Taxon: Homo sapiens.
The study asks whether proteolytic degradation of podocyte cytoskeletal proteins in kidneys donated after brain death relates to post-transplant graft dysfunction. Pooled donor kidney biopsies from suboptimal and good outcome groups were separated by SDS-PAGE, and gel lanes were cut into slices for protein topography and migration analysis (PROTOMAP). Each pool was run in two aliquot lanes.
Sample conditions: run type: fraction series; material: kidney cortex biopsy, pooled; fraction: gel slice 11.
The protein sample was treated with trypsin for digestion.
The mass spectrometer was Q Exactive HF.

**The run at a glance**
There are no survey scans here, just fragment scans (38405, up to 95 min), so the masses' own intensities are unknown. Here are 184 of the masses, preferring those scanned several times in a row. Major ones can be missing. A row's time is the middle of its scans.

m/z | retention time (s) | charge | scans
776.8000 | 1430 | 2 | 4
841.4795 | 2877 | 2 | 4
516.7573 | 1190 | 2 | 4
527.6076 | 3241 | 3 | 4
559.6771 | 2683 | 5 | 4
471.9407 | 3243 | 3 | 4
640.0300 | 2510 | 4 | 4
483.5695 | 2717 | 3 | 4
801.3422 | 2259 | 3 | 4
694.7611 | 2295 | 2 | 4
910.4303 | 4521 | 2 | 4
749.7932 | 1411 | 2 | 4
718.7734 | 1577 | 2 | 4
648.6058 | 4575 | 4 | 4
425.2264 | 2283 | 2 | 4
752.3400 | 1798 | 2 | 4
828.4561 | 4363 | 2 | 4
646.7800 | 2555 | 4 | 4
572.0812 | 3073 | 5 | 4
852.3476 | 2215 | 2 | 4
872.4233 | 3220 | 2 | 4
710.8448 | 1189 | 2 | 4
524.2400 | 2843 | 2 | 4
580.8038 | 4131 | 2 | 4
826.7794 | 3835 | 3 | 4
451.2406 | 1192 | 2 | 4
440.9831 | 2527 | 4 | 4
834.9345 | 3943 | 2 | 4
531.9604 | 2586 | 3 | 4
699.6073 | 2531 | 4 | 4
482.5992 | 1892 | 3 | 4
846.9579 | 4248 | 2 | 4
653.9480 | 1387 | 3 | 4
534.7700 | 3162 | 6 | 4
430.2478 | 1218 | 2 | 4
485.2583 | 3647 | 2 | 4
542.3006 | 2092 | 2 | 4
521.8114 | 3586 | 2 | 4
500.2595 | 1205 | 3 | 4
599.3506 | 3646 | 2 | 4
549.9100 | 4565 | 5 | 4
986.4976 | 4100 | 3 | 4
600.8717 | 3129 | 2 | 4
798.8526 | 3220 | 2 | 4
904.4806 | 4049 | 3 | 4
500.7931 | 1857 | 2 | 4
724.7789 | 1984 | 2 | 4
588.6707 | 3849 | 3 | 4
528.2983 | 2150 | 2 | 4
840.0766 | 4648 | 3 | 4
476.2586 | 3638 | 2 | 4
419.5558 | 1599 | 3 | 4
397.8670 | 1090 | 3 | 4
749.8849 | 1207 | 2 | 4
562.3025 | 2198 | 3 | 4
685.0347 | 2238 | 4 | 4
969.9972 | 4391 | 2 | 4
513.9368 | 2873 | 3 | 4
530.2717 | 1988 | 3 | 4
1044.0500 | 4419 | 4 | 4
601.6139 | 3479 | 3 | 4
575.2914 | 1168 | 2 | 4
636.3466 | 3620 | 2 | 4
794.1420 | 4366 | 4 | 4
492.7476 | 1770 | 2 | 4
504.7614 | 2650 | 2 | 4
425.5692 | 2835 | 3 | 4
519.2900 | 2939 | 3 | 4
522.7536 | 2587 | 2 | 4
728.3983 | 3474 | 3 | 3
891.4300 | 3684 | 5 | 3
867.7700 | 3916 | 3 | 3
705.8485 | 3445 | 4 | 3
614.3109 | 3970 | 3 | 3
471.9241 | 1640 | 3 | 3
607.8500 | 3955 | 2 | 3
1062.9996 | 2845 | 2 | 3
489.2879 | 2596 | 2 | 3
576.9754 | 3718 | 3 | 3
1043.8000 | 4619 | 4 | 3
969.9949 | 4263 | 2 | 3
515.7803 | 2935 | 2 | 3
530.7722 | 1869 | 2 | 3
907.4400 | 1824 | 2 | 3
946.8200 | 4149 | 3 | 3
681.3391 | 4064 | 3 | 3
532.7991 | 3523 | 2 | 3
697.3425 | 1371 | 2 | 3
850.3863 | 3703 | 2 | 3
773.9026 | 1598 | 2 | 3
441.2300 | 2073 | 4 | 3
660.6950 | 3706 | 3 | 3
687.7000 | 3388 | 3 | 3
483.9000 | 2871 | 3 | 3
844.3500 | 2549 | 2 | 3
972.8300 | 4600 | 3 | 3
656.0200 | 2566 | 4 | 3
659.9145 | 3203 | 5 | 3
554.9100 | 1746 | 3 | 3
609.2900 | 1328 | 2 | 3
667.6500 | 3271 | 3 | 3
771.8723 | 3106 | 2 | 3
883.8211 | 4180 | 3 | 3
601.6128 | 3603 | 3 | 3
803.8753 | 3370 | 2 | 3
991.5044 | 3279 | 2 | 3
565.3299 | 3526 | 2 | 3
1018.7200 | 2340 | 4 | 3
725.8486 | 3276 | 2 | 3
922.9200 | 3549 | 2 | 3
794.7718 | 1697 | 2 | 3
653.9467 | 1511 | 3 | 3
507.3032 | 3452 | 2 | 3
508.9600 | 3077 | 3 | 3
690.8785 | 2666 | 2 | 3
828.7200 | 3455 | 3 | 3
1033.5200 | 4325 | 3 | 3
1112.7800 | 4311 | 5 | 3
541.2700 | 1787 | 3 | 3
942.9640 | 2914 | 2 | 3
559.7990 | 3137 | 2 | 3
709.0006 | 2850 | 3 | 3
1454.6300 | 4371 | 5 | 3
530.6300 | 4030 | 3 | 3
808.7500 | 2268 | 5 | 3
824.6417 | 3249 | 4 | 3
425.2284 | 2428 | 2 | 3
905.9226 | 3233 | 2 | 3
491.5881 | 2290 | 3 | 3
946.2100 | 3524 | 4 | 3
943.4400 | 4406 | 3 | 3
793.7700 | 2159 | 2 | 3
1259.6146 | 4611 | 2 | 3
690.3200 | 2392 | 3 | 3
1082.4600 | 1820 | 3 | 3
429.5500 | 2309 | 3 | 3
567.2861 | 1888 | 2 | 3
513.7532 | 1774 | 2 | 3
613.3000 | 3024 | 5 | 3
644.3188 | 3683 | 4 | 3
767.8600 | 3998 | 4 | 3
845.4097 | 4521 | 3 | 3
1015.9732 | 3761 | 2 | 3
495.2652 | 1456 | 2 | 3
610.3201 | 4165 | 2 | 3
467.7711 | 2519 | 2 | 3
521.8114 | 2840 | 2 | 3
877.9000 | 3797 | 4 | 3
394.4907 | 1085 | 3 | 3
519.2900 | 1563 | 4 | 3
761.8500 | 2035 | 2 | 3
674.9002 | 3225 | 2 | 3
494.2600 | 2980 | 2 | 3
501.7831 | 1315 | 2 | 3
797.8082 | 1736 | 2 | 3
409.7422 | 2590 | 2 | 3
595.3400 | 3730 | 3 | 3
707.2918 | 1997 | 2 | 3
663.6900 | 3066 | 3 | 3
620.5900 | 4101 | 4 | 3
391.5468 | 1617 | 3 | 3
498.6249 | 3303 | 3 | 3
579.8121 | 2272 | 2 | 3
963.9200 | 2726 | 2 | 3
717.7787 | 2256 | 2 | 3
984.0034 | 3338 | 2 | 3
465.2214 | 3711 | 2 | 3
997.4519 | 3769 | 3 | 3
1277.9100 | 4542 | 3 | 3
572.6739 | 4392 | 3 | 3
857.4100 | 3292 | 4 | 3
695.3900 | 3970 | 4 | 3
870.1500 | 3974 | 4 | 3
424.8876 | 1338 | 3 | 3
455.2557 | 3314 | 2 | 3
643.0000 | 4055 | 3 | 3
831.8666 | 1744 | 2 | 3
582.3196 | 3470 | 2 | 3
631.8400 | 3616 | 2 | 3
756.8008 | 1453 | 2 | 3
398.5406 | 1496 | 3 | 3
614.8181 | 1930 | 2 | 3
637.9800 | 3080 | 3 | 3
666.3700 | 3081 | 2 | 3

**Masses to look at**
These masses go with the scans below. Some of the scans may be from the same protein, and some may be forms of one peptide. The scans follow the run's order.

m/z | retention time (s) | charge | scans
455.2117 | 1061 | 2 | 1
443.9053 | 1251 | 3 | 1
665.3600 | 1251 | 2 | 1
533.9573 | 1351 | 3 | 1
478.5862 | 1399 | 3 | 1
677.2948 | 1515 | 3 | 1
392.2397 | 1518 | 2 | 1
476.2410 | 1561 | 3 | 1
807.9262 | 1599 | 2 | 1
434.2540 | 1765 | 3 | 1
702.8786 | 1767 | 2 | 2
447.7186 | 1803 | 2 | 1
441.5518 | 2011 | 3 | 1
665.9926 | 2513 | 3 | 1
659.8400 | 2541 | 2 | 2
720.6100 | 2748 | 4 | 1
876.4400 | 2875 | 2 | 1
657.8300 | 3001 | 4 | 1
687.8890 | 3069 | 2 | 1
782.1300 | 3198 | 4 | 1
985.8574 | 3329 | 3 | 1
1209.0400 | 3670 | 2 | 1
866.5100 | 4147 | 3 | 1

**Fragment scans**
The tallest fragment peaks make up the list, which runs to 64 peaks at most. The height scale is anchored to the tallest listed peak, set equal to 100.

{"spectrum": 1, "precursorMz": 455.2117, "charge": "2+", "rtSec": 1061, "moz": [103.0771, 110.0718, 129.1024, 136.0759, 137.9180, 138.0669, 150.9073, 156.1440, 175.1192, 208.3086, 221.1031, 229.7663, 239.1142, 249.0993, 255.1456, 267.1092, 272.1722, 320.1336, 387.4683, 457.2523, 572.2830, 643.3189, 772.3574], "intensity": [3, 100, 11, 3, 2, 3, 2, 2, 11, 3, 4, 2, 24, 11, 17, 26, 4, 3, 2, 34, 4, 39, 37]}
Ion assignments:
y1+ +R: 175.1192
y2+ +P: 272.1722
y4+ +AN: 457.2523
y5+ +D: 572.2830
y6+ +A: 643.3189
y7+ +E: 772.3574
b2+ +HE: 267.1092
y2-NH3+: 255.1456
b2-H2O+: 249.0993
b3-H2O+: 320.1336
a2+: 239.1142
immonium H: 110.0718
Suggested sequence: HEADANPR (confidence 99%)

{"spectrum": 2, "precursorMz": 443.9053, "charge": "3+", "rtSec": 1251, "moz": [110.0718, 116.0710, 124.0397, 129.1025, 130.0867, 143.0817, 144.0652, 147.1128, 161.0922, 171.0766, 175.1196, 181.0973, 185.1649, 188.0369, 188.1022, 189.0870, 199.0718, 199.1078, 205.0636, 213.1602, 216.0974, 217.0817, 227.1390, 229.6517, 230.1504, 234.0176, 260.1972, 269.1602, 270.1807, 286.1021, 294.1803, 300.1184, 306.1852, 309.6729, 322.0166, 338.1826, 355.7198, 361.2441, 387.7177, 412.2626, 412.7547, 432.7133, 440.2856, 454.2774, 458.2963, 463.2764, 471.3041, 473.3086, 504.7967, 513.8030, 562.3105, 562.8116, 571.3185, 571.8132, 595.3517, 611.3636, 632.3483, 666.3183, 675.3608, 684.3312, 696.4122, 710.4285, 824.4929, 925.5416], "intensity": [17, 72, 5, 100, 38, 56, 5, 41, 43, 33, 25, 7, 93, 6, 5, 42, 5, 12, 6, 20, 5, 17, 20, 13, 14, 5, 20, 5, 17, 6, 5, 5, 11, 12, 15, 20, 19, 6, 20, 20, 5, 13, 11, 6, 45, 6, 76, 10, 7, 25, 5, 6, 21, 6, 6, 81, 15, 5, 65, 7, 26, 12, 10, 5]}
Ion assignments:
y1+ +K: 147.1128
y2+ +I: 260.1972
y3+ +T: 361.2441
y4+ +P: 458.2963
y4++: 229.6517
y5+ +H: 595.3517
y6+ +T: 696.4122
y7+ +K: 824.4929
y7++: 412.7547
y8+ +T: 925.5416
y8++: 463.2764
y9++ +T: 513.8030
y10++ +D: 571.3185
b2+ +ST: 189.0870
y1-H2O+: 129.1025
y1-NH3+: 130.0867
y4-H2O+: 440.2856
y8-H2O++: 454.2774
y9-H2O++: 504.7967
y10-H2O++: 562.3105
y10-NH3++: 562.8116
b2-H2O+: 171.0766
b3-H2O+: 286.1021
a2+: 161.0922
immonium H: 110.0718
Suggested sequence: STDTTKTHPTIK (confidence 99%)

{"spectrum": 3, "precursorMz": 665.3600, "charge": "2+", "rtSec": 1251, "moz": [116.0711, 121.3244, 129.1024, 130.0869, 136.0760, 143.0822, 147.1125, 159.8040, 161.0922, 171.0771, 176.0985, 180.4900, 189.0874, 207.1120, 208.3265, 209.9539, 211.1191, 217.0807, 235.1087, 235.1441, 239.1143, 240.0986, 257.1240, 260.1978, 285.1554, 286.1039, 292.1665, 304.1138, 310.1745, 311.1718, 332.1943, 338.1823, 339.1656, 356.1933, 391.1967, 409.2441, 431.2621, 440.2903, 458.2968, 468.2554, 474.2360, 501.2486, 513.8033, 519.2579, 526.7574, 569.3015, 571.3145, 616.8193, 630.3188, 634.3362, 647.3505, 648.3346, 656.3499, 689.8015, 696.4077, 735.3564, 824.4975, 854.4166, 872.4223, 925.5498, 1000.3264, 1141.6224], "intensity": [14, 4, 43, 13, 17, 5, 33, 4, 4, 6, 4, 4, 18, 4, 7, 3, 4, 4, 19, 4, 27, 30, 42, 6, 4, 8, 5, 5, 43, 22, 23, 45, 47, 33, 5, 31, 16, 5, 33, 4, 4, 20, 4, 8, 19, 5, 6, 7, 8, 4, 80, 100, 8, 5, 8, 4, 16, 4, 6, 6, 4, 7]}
Same neutral mass as scan 2, in a different charge state and at about the same time. Recurring here: that scan's y1+, y2+, y4+, y6+, y7+, y8+, y9++ and y10++.
Ion assignments:
y1+ +K: 147.1125
y2+ +I: 260.1978
y4+ +PT: 458.2968
y6+ +TH: 696.4077
y7+ +K: 824.4975
y8+ +T: 925.5498
y9++ +T: 513.8033
y10+ +D: 1141.6224
y10++: 571.3145
b2+ +ST: 189.0874
b3+ +D: 304.1138
b7+: 735.3564
b8+ +H: 872.4223
y1-H2O+: 129.1024
y1-NH3+: 130.0869
y4-H2O+: 440.2903
b2-H2O+: 171.0771
b3-H2O+: 286.1039
b8-H2O+: 854.4166
b10-H2O++: 526.7574
a2+: 161.0922
precursor-H2O++: 656.3499
int(TKTH): 468.2554
Suggested sequence: STDTTKTHPTIK (confidence 90%)

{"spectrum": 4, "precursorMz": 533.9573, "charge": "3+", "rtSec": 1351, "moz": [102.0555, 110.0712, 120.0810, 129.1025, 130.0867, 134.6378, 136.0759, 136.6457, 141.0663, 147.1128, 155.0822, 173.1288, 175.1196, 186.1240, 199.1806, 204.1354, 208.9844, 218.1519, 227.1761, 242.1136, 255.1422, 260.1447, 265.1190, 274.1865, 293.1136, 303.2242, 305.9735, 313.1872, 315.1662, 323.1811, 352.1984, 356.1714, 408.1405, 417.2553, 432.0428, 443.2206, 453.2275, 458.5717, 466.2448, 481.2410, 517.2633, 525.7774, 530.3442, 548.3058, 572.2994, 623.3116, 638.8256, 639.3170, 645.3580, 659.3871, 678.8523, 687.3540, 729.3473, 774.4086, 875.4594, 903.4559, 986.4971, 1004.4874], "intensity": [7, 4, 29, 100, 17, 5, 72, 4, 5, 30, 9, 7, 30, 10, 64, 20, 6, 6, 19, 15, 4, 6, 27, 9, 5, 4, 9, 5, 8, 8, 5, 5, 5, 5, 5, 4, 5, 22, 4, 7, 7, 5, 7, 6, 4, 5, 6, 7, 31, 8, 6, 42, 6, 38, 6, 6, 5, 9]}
Ion assignments:
y1+ +K: 147.1128
y2+ +G: 204.1354
y5+ +SKE: 548.3058
y6+ +P: 645.3580
y6++: 323.1811
y8+ +ET: 875.4594
y9+ +E: 1004.4874
y12++ +GSK: 638.8256
y13++ +P: 687.3540
y13+++: 458.5717
b2+ +II: 227.1761
y1-H2O+: 129.1025
y1-NH3+: 130.0867
y2-H2O+: 186.1240
y3-H2O+: 315.1662
y9-H2O+: 986.4971
a2+: 199.1806
int(PGS): 242.1136
int(PSK): 313.1872
immonium E: 102.0555
Suggested sequence: IIPGSKEETPSKEGK (confidence 99%)

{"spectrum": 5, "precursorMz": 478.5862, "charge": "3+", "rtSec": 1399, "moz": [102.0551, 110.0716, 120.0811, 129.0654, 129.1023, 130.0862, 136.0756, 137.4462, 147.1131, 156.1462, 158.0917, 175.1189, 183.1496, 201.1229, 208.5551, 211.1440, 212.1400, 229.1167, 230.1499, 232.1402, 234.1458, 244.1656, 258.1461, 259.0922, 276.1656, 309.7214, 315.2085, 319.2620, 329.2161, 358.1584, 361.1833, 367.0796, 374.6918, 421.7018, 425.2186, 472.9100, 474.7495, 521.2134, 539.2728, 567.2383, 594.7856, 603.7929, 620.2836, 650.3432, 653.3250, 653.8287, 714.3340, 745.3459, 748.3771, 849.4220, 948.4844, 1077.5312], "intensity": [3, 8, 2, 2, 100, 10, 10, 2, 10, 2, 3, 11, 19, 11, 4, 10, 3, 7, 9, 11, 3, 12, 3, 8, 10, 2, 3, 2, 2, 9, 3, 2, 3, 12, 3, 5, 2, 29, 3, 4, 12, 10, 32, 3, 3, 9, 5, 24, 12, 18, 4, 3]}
Ion assignments:
y1+ +R: 175.1189
y2+ +G: 232.1402
y3+ +E: 361.1833
y4+ +C[Carbamidomethyl]: 521.2134
y5+ +V: 620.2836
y6+ +K: 748.3771
y6++: 374.6918
y7+ +T: 849.4220
y7++: 425.2186
y8+ +V: 948.4844
y8++: 474.7495
y9+ +E: 1077.5312
y9++: 539.2728
y10++ +E: 603.7929
y11++ +V: 653.3250
y1-NH3+: 158.0917
y10-H2O++: 594.7856
b2-NH3+: 211.1440
a3+: 329.2161
precursor-NH3+++: 472.9100
int(VEE): 358.1584
immonium E: 102.0551
Suggested sequence: KVEEVTKVC[Carbamidomethyl]EGR (confidence 99%)

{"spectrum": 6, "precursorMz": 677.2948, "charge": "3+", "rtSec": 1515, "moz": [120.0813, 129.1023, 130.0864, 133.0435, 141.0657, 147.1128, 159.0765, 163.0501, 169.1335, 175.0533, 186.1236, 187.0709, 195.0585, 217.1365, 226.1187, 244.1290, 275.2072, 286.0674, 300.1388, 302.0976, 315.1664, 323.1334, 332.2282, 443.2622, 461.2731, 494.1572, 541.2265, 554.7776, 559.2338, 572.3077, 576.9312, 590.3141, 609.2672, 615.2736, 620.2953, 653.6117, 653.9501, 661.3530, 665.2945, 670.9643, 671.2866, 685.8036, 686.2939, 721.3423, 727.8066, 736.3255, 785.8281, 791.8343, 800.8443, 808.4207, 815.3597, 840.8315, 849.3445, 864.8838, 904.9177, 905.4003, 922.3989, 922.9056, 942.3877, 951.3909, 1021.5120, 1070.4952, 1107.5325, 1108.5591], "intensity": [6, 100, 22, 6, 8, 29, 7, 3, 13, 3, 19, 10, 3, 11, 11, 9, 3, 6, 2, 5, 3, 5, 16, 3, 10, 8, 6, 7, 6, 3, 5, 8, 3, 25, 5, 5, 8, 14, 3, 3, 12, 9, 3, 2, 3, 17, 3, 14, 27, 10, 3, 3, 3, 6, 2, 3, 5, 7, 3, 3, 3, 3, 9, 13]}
Ion assignments: -
Suggested sequence: no reliable match

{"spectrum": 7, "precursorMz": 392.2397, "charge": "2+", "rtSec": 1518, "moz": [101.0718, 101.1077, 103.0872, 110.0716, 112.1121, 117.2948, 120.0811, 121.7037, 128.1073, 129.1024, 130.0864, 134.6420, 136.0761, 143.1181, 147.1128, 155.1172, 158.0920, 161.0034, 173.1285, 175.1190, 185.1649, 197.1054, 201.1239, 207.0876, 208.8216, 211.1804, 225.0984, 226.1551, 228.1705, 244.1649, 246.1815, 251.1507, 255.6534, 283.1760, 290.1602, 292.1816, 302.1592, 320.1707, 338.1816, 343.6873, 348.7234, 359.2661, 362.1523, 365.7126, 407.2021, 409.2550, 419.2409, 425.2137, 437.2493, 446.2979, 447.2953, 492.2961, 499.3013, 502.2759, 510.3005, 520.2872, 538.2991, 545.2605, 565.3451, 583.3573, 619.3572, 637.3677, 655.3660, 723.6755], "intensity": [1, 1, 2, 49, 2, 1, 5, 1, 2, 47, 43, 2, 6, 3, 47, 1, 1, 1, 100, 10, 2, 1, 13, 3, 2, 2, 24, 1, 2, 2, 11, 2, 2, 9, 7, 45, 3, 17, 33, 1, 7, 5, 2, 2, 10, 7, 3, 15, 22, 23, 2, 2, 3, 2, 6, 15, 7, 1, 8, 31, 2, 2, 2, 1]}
Ion assignments:
y1+ +K: 147.1128
y2+ +V: 246.1815
y3+ +L: 359.2661
y4+ +S: 446.2979
y5+ +H: 583.3573
y5++: 292.1816
y6++ +L: 348.7234
b2+ +SL: 201.1239
b3+ +H: 338.1816
b4+ +S: 425.2137
b5+ +L: 538.2991
b6+ +V: 637.3677
y1-H2O+: 129.1024
y1-NH3+: 130.0864
y2-H2O+: 228.1705
y5-H2O+: 565.3451
y5-H2O++: 283.1760
b3-H2O+: 320.1707
b4-H2O+: 407.2021
b5-H2O+: 520.2872
b6-H2O+: 619.3572
a2+: 173.1285
a5+: 510.3005
int(HS-CO): 197.1054
int(HS-H2O): 207.0876
int(HS): 225.0984
int(LH): 251.1507
int(HSLV): 437.2493
immonium K: 101.1077
immonium H: 110.0716
Suggested sequence: SLHSLVK (confidence 99%)

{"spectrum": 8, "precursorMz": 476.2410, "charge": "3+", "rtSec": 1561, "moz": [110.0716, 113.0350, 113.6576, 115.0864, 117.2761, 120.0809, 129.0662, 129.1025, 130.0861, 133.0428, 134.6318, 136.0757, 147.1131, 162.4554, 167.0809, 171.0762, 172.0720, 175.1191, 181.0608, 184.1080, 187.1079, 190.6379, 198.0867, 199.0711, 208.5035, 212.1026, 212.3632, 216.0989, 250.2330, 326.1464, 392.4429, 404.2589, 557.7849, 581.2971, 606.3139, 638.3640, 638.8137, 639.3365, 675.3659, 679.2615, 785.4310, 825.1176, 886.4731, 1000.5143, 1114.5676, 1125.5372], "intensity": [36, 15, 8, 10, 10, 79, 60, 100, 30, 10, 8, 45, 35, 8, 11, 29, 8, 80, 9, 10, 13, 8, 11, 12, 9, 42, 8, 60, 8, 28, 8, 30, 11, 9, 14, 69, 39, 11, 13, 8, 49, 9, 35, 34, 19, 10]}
Ion assignments:
y1+ +R: 175.1191
y3+ +TK: 404.2589
y5+ +YA: 638.3640
y6+ +F: 785.4310
y7+ +T: 886.4731
y8+ +N: 1000.5143
y9+ +N: 1114.5676
y9++: 557.7849
y10++ +P: 606.3139
b2+ +TN: 216.0989
b2-H2O+: 198.0867
b2-NH3+: 199.0711
int(NP-CO): 184.1080
int(NP): 212.1026
int(NPN): 326.1464
immonium F: 120.0809
immonium Y: 136.0757
Suggested sequence: TNPNNTFYATKR (confidence 99%)

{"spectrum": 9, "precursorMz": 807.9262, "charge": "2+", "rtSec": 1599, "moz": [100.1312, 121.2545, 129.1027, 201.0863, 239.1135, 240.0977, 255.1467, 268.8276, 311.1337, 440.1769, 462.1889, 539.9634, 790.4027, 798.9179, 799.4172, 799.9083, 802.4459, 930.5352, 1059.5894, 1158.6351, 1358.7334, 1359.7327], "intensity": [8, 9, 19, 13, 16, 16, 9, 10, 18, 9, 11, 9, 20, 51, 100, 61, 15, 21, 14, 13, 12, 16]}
Ion assignments:
y7+: 802.4459
y8+ +K: 930.5352
y9+ +E: 1059.5894
y10+ +V: 1158.6351
y12+ +AE: 1358.7334
y2-NH3+: 255.1467
b2-H2O+: 239.1135
b2-NH3+: 240.0977
b3-NH3+: 311.1337
b4-NH3+: 440.1769
precursor-H2O++: 798.9179
precursor-NH3++: 799.4172
int(AE): 201.0863
y12+ isotope: 1359.7327
Suggested sequence: QQAEVEKQTSLTPR (confidence 90%)

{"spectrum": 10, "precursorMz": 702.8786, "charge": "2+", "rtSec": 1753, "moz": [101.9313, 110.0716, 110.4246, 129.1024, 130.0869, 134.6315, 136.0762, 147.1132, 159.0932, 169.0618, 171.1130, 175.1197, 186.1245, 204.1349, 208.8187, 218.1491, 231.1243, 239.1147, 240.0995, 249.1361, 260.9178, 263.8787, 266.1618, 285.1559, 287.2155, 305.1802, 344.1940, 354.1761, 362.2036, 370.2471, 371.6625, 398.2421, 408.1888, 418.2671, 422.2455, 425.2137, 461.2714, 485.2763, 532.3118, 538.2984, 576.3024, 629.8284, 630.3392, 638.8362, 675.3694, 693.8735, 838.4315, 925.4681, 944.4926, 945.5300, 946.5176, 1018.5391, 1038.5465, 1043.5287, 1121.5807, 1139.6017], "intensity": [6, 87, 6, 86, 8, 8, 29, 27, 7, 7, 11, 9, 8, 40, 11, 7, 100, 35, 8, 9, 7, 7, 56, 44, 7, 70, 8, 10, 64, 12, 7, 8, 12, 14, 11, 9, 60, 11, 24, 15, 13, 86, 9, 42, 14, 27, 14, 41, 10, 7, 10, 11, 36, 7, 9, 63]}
Ion assignments:
y1+ +K: 147.1132
y2+ +G: 204.1349
y3+ +T: 305.1802
y4+ +G: 362.2036
y5+ +V: 461.2714
y6+ +D: 576.3024
y7+ +V: 675.3694
y8+ +Y: 838.4315
y9+ +S: 925.4681
y10+ +L: 1038.5465
y11+ +T: 1139.6017
y12++ +H: 638.8362
b2+ +KH: 266.1618
b8+: 944.4926
b12++: 629.8284
y1-H2O+: 129.1024
y1-NH3+: 130.0869
y2-H2O+: 186.1245
y4-H2O+: 344.1940
y11-H2O+: 1121.5807
b2-NH3+: 249.1361
precursor-H2O++: 693.8735
int(HT): 239.1147
immonium H: 110.0716
immonium Y: 136.0762
Suggested sequence: KHTLSYVDVGTGK (confidence 99%)

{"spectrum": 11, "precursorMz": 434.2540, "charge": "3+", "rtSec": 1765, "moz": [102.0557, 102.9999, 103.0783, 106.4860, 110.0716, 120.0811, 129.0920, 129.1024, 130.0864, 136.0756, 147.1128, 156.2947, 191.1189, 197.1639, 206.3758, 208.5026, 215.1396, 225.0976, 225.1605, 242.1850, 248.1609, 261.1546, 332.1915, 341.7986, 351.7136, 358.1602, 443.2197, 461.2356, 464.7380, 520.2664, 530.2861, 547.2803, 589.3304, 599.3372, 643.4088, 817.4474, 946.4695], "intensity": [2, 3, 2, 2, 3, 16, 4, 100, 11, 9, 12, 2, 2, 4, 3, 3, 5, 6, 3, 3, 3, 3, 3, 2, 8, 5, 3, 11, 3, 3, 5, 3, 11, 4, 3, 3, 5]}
Ion assignments:
y1+ +K: 147.1128
y2+ +N: 261.1546
y3+ +A: 332.1915
y4+ +E: 461.2356
y5+ +K: 589.3304
y6++ +I: 351.7136
y7+ +D: 817.4474
y8+ +E: 946.4695
y9++ +I: 530.2861
b2+ +LK: 242.1850
b5+ +IED: 599.3372
y1-H2O+: 129.1024
y1-NH3+: 130.0864
y4-H2O+: 443.2197
y8-H2O++: 464.7380
b2-NH3+: 225.1605
int(IED): 358.1602
immonium E: 102.0557
Suggested sequence: LKIEDIKEANK (confidence 99%)

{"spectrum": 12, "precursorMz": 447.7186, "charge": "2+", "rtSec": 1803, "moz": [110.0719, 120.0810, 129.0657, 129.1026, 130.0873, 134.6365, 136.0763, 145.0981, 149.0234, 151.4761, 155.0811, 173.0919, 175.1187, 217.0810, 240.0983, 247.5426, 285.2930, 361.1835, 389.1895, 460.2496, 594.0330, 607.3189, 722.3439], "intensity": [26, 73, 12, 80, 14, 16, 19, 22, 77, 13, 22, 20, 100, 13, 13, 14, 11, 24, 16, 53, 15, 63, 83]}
Ion assignments:
y1+ +R: 175.1187
y3+ +AD: 361.1835
y4+ +V: 460.2496
y5+ +F: 607.3189
y6+ +D: 722.3439
b2+ +AT: 173.0919
b2-H2O+: 155.0811
a2+: 145.0981
int(TD): 217.0810
immonium F: 120.0810
Suggested sequence: ATDFVADR (confidence 99%)

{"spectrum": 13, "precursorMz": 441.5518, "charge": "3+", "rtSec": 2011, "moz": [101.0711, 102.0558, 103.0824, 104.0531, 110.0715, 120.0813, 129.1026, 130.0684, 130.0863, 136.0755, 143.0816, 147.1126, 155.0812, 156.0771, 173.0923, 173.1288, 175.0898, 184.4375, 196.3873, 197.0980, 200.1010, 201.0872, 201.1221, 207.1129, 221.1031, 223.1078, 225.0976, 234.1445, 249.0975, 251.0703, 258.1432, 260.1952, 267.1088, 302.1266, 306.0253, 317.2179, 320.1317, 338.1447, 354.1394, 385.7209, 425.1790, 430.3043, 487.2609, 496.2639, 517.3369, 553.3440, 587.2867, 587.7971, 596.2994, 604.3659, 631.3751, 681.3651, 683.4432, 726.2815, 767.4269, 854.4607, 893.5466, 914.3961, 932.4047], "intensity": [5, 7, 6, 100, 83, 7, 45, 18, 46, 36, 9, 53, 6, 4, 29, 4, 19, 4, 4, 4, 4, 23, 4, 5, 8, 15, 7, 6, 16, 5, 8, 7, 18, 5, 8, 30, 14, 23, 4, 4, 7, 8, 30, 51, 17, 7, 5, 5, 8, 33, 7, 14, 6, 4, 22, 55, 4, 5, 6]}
Ion assignments:
y1+ +K: 147.1126
y2+ +L: 260.1952
y3+ +G: 317.2179
y4+ +L: 430.3043
y5+ +S: 517.3369
y6+ +S: 604.3659
y7+ +Y: 767.4269
y8+ +S: 854.4607
y9++ +H: 496.2639
y11++ +AE: 596.2994
y1-H2O+: 129.1026
y1-NH3+: 130.0863
y9-H2O++: 487.2609
y11-NH3++: 587.7971
a2+: 175.0898
int(AE-CO): 173.0923
int(SL-CO): 173.1288
int(AE): 201.0872
int(SL): 201.1221
int(HS): 225.0976
int(EH-H2O): 249.0975
int(SLG): 258.1432
int(EH): 267.1088
int(AEH): 338.1447
int(EHS): 354.1394
int(AEHS): 425.1790
immonium E: 102.0558
immonium M: 104.0531
immonium H: 110.0715
immonium Y: 136.0755
Suggested sequence: MAEHSYSSLGLK (confidence 99%)

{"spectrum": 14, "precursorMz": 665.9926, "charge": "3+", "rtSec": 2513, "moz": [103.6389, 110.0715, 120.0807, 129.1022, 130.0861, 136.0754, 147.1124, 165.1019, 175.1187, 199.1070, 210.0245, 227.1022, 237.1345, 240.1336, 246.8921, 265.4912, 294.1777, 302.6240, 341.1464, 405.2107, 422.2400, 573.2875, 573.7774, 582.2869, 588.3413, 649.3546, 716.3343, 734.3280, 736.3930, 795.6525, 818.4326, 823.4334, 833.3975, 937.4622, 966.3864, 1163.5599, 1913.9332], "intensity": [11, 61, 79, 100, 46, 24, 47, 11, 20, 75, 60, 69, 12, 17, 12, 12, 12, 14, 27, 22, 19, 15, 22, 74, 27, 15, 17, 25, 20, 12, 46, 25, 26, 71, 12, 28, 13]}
Ion assignments:
y1+ +K: 147.1124
y2+ +F: 294.1777
y3+ +Q: 422.2400
y5+ +VQ: 649.3546
y6+ +S: 736.3930
y7+ +S: 823.4334
y8+ +N: 937.4622
y10+ +PE: 1163.5599
y10++: 582.2869
b6+: 734.3280
b7+ +V: 833.3975
y1-H2O+: 129.1022
y1-NH3+: 130.0861
y3-NH3+: 405.2107
y10-H2O++: 573.2875
y10-NH3++: 573.7774
b2-H2O+: 240.1336
b6-H2O+: 716.3343
int(PE-CO): 199.1070
int(PE): 227.1022
immonium F: 120.0807
Suggested sequence: EKEEFAVPENSSVQQFK (confidence 99%)

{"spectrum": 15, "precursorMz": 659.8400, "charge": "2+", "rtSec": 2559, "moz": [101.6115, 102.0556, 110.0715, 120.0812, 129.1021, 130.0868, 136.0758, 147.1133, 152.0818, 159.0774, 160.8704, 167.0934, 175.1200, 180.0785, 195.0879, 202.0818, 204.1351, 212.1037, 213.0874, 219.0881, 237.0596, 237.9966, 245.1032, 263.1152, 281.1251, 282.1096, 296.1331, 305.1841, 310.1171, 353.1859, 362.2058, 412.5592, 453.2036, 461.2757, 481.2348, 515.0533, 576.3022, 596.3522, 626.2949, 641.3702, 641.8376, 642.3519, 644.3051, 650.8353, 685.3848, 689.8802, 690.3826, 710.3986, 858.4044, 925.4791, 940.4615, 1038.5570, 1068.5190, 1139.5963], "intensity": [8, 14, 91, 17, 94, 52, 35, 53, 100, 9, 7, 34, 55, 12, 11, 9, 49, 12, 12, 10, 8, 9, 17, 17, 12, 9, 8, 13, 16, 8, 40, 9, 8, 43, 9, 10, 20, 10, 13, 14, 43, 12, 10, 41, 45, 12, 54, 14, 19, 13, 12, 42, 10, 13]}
Against scan 10, this peptide measures about 86.08 Da lighter. Shared peaks include scan 10's y2+, y3+, y4+, y5+, y6+, y9+, y10+ and y11+. Moved by the same mass: that scan's b2+ to 180.0785 (b1+ here), b8+ to 858.4044 (b7+ here).
Ion assignments:
y1+ +K: 147.1133
y2+ +G: 204.1351
y3+ +T: 305.1841
y4+ +G: 362.2058
y5+ +V: 461.2757
y6+ +D: 576.3022
y9+ +SYV: 925.4791
y10+ +L: 1038.5570
y11+ +T: 1139.5963
b1+ +[Acetyl]-H: 180.0785
b2+ +T: 281.1251
b4+ +LS: 481.2348
b5+ +Y: 644.3051
b7+ +VD: 858.4044
y1-H2O+: 129.1021
y1-NH3+: 130.0868
b2-H2O+: 263.1152
b5-H2O+: 626.2949
a1+: 152.0818
precursor-H2O++: 650.8353
int(GT): 159.0774
immonium H: 110.0715
immonium Y: 136.0758
Suggested sequence: [Acetyl]-HTLSYVDVGTGK (confidence 85%); or something unlisted (confidence 15%)

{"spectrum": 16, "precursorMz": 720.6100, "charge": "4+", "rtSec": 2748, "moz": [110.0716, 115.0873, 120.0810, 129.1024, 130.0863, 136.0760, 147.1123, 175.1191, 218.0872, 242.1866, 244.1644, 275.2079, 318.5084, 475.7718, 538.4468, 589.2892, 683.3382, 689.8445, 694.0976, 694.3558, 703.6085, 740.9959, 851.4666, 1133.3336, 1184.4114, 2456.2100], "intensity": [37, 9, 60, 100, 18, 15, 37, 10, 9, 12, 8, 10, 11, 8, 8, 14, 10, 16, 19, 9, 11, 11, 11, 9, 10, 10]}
Ion assignments: -
Suggested sequence: no reliable match

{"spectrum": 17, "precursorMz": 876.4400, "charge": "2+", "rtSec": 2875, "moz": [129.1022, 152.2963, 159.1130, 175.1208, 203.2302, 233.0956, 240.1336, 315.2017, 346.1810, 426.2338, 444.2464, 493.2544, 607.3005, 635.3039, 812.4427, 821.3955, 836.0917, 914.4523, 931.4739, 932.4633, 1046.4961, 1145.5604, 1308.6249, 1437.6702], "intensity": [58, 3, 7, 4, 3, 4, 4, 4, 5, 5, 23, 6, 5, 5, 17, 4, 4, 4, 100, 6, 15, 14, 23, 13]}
Ion assignments:
y1+ +R: 175.1208
y3+ +GN: 346.1810
y4+ +F: 493.2544
y8+: 931.4739
y9+ +D: 1046.4961
y10+ +V: 1145.5604
y11+ +Y: 1308.6249
y12+ +E: 1437.6702
b3+ +SVK: 315.2017
b4+ +E: 444.2464
b5+ +Y: 607.3005
b7+ +VD: 821.3955
y8-NH3+: 914.4523
b4-H2O+: 426.2338
a2+: 159.1130
Suggested sequence: SVKEYVDPNNIFGNR (confidence 99%)

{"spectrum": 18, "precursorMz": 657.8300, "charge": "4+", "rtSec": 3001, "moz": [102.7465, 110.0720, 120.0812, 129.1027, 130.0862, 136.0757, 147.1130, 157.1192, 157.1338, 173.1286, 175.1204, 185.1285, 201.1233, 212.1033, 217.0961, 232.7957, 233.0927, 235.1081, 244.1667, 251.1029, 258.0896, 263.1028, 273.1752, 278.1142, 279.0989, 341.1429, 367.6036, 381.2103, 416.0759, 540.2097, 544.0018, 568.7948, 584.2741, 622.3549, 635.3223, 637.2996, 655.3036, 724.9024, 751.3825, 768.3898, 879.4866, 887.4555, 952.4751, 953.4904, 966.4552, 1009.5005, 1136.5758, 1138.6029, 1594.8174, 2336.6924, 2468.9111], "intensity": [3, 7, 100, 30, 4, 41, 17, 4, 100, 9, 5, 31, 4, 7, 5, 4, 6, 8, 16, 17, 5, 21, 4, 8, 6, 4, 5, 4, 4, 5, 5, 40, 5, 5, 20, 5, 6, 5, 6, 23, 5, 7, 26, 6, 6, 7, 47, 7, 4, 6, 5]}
Ion assignments:
y1+ +K: 147.1130
y3+ +SF: 381.2103
y6+ +AGL: 622.3549
y8+ +KE: 879.4866
y10+ +PC[Carbamidomethyl]: 1136.5758
y10++: 568.7948
y13++ +KAI: 724.9024
y17++: 952.4751
y17+++: 635.3223
y18++ +N: 1009.5005
b2+ +AL: 185.1285
y1-H2O+: 129.1027
y1-NH3+: 130.0862
a2+: 157.1338
int(LS-CO): 173.1286
int(LS): 201.1233
int(NP): 212.1033
int(SF-H2O): 217.0961
int(SF): 235.1081
int(DY-CO): 251.1029
int(PC[Carbamidomethyl]): 258.0896
int(FD): 263.1028
int(YN): 278.1142
int(DY): 279.0989
int(PNE): 341.1429
int(FDYN): 540.2097
int(PNEDKA): 655.3036
immonium F: 120.0812
immonium Y: 136.0757
Suggested sequence: ALFDYNPNEDKAIPC[Carbamidomethyl]KEAGLSFK as its M+1 isotope (confidence 90%)

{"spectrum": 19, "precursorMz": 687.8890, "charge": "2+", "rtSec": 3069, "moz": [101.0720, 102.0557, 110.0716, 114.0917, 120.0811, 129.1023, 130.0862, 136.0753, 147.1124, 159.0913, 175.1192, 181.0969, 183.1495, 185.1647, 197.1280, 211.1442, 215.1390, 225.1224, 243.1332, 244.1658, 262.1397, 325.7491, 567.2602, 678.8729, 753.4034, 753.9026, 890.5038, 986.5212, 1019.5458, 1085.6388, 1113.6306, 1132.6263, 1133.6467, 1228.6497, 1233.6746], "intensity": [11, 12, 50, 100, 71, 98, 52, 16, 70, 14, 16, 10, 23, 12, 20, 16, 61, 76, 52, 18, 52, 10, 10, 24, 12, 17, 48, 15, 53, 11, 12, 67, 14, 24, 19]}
Ion assignments:
y1+ +K: 147.1124
y2+ +D: 262.1397
y7+: 890.5038
y8+ +E: 1019.5458
y9+ +L: 1132.6263
y10+ +T: 1233.6746
b2+ +[Acetyl]-VT: 243.1332
b9+: 1113.6306
b10+ +D: 1228.6497
y1-H2O+: 129.1023
y1-NH3+: 130.0862
b2-H2O+: 225.1224
a1+: 114.0917
a2+: 215.1390
precursor-H2O++: 678.8729
int(PV): 197.1280
immonium E: 102.0557
immonium Y: 136.0753
Suggested sequence: [Acetyl]-VTLEYRPVIDK (confidence 85%); or something unlisted (confidence 15%)

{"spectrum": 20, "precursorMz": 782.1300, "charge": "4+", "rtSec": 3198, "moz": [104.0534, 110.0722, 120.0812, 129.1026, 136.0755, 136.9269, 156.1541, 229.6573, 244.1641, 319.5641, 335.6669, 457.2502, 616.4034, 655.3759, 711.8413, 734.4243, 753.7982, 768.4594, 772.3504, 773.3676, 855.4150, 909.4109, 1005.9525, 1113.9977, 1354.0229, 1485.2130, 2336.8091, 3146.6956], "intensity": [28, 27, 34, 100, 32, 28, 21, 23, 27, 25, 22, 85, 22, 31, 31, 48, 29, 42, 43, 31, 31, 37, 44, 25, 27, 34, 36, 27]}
Ion assignments:
y4+: 457.2502
y7+ +EAD: 772.3504
y8+ +H: 909.4109
y12++: 711.8413
y14++ +TW: 855.4150
y17++ +DDA: 1005.9525
b6+: 655.3759
b7+ +I: 768.4594
immonium M: 104.0534
immonium H: 110.0722
Suggested sequence: KGDILQIMSQDDATWWQAKHEADANPR as its M+1 isotope (confidence 75%); or KGDILQIMSQ[Deamidated]DDATWWQAKHEADANPR (confidence 10%)
Either deamidation, or the instrument picked a heavier isotope.

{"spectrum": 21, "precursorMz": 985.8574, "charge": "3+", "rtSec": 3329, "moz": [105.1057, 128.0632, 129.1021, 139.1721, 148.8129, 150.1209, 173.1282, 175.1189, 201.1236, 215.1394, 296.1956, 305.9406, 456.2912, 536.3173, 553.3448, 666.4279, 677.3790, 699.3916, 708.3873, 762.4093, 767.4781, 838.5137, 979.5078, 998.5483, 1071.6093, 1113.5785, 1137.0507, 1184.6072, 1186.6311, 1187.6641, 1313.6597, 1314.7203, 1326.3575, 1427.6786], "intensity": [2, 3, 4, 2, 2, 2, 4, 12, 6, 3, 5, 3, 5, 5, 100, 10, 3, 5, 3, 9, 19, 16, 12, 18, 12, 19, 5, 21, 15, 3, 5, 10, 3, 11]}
Ion assignments:
y1+ +R: 175.1189
y4+ +PAI: 456.2912
y5+ +P: 553.3448
y9+: 998.5483
y10+ +D: 1113.5785
y11+ +A: 1184.6072
y12+ +E: 1313.6597
y13+ +N: 1427.6786
b2+ +VT: 201.1236
b6+: 762.4093
b9+ +PVI: 1071.6093
b9++: 536.3173
b10+ +D: 1186.6311
b11+ +K: 1314.7203
b12++ +T: 708.3873
b17++: 979.5078
b3-H2O+: 296.1956
b12-H2O++: 699.3916
a2+: 173.1282
int(TL): 215.1394
Suggested sequence: VTLEYRPVIDKTLNEADC[Propionamide]ATVPPAIR (confidence 70%); or something unlisted (confidence 30%)

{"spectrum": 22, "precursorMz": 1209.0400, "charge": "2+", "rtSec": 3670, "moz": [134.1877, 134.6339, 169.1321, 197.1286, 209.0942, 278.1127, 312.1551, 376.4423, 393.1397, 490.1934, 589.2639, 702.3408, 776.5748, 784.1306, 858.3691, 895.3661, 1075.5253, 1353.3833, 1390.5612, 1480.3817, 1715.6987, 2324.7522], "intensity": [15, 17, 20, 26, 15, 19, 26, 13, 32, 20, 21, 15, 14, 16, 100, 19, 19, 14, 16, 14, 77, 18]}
Ion assignments:
y12+: 1390.5612
y15+ +PPM: 1715.6987
y15++: 858.3691
b2+ +NY: 278.1127
b3+ +D: 393.1397
b4+ +P: 490.1934
b5+ +V: 589.2639
b6+ +L: 702.3408
int(PV-CO): 169.1321
int(PV): 197.1286
int(DPV): 312.1551
Suggested sequence: NYDPVLPPMPEDIDDEEDSVK (confidence 90%)

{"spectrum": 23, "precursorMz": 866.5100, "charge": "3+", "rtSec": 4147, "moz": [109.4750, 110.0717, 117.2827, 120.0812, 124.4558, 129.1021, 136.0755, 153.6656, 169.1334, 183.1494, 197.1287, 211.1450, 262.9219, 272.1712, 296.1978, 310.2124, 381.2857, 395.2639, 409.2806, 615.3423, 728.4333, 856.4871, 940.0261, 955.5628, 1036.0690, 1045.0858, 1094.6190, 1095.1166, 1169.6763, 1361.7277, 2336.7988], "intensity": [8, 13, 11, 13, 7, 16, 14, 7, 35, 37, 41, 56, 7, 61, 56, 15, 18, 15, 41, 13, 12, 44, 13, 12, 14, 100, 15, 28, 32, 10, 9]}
Ion assignments:
y2+ +PR: 272.1712
y5+ +LTE: 615.3423
y6+ +I: 728.4333
y7+ +Q: 856.4871
y8+ +V: 955.5628
y10+ +TL: 1169.6763
y16++: 940.0261
y18++ +PL: 1045.0858
y19++ +V: 1094.6190
b2+ +LP: 211.1450
b3+ +V: 310.2124
b4+ +V: 409.2806
y18-H2O++: 1036.0690
a2+: 183.1494
a4+: 381.2857
int(PV-CO): 169.1334
int(PV): 197.1287
int(PVV): 296.1978
int(PVVV): 395.2639
immonium H: 110.0717
y19++ isotope: 1095.1166
Suggested sequence: LPVVVPLHSLDEKTLVQILTEPR as its M+1 isotope (confidence 99%)

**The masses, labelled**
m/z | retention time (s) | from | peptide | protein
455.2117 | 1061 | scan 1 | HEADANPR | MPP7
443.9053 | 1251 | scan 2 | STDTTKTHPTIK | RELA
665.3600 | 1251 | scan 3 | STDTTKTHPTIK | RELA
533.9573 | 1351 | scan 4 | IIPGSKEETPSKEGK | MPP7
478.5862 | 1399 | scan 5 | KVEEVTKVC[Carbamidomethyl]EGR | NUP62
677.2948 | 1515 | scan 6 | unknown | -
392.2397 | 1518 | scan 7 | SLHSLVK | MPP7
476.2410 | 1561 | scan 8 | TNPNNTFYATKR | HSPA9
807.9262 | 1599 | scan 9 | QQAEVEKQTSLTPR | CLPX
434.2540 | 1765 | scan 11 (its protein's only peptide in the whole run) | LKIEDIKEANK | RUFY2 (rests on one peptide)
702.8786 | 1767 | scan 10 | KHTLSYVDVGTGK | SDHA
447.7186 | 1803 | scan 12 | ATDFVADR | IDH2
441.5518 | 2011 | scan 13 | MAEHSYSSLGLK | ACSM2B (or a close relative)
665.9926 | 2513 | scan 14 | EKEEFAVPENSSVQQFK | UBQLN1 (or a close relative)
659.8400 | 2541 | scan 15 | [Acetyl]-HTLSYVDVGTGK | SDHA
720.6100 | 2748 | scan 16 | unknown | -
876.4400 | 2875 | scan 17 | SVKEYVDPNNIFGNR | AGPS
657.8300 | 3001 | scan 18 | ALFDYNPNEDKAIPC[Carbamidomethyl]KEAGLSFK as its M+1 isotope | MPP7
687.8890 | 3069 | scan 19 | [Acetyl]-VTLEYRPVIDK | SDHA
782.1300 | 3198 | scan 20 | KGDILQIMSQDDATWWQAKHEADANPR as its M+1 isotope (uncertain) | MPP7
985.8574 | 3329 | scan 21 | VTLEYRPVIDKTLNEADC[Propionamide]ATVPPAIR (uncertain) | SDHA, if the peptide is right
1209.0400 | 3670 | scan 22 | NYDPVLPPMPEDIDDEEDSVK | MPP7
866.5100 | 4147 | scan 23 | LPVVVPLHSLDEKTLVQILTEPR as its M+1 isotope | CLPX

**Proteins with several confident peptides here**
- Scans 1, 4, 7, 18, 20 and 22: 6 peptides of MAGUK p55 subfamily member 7 (MPP7, Q5T2T1). These scans cover residues 46-52, 118-138, 216-230 and 235-284 of its 576 residues.
- Scans 9 and 23: 2 peptides of ATP-dependent clpX-like chaperone, mitochondrial (CLPX, O76031). These scans cover residues 211-224 and 500-522 of its 633 residues.
- Scans 10, 15 and 19: 3 peptides of Succinate dehydrogenase [ubiquinone] flavoprotein subunit, mitochondrial (SDHA, P31040). These scans cover residues 624-647 of its 664 residues. Scan 21 may belong here too.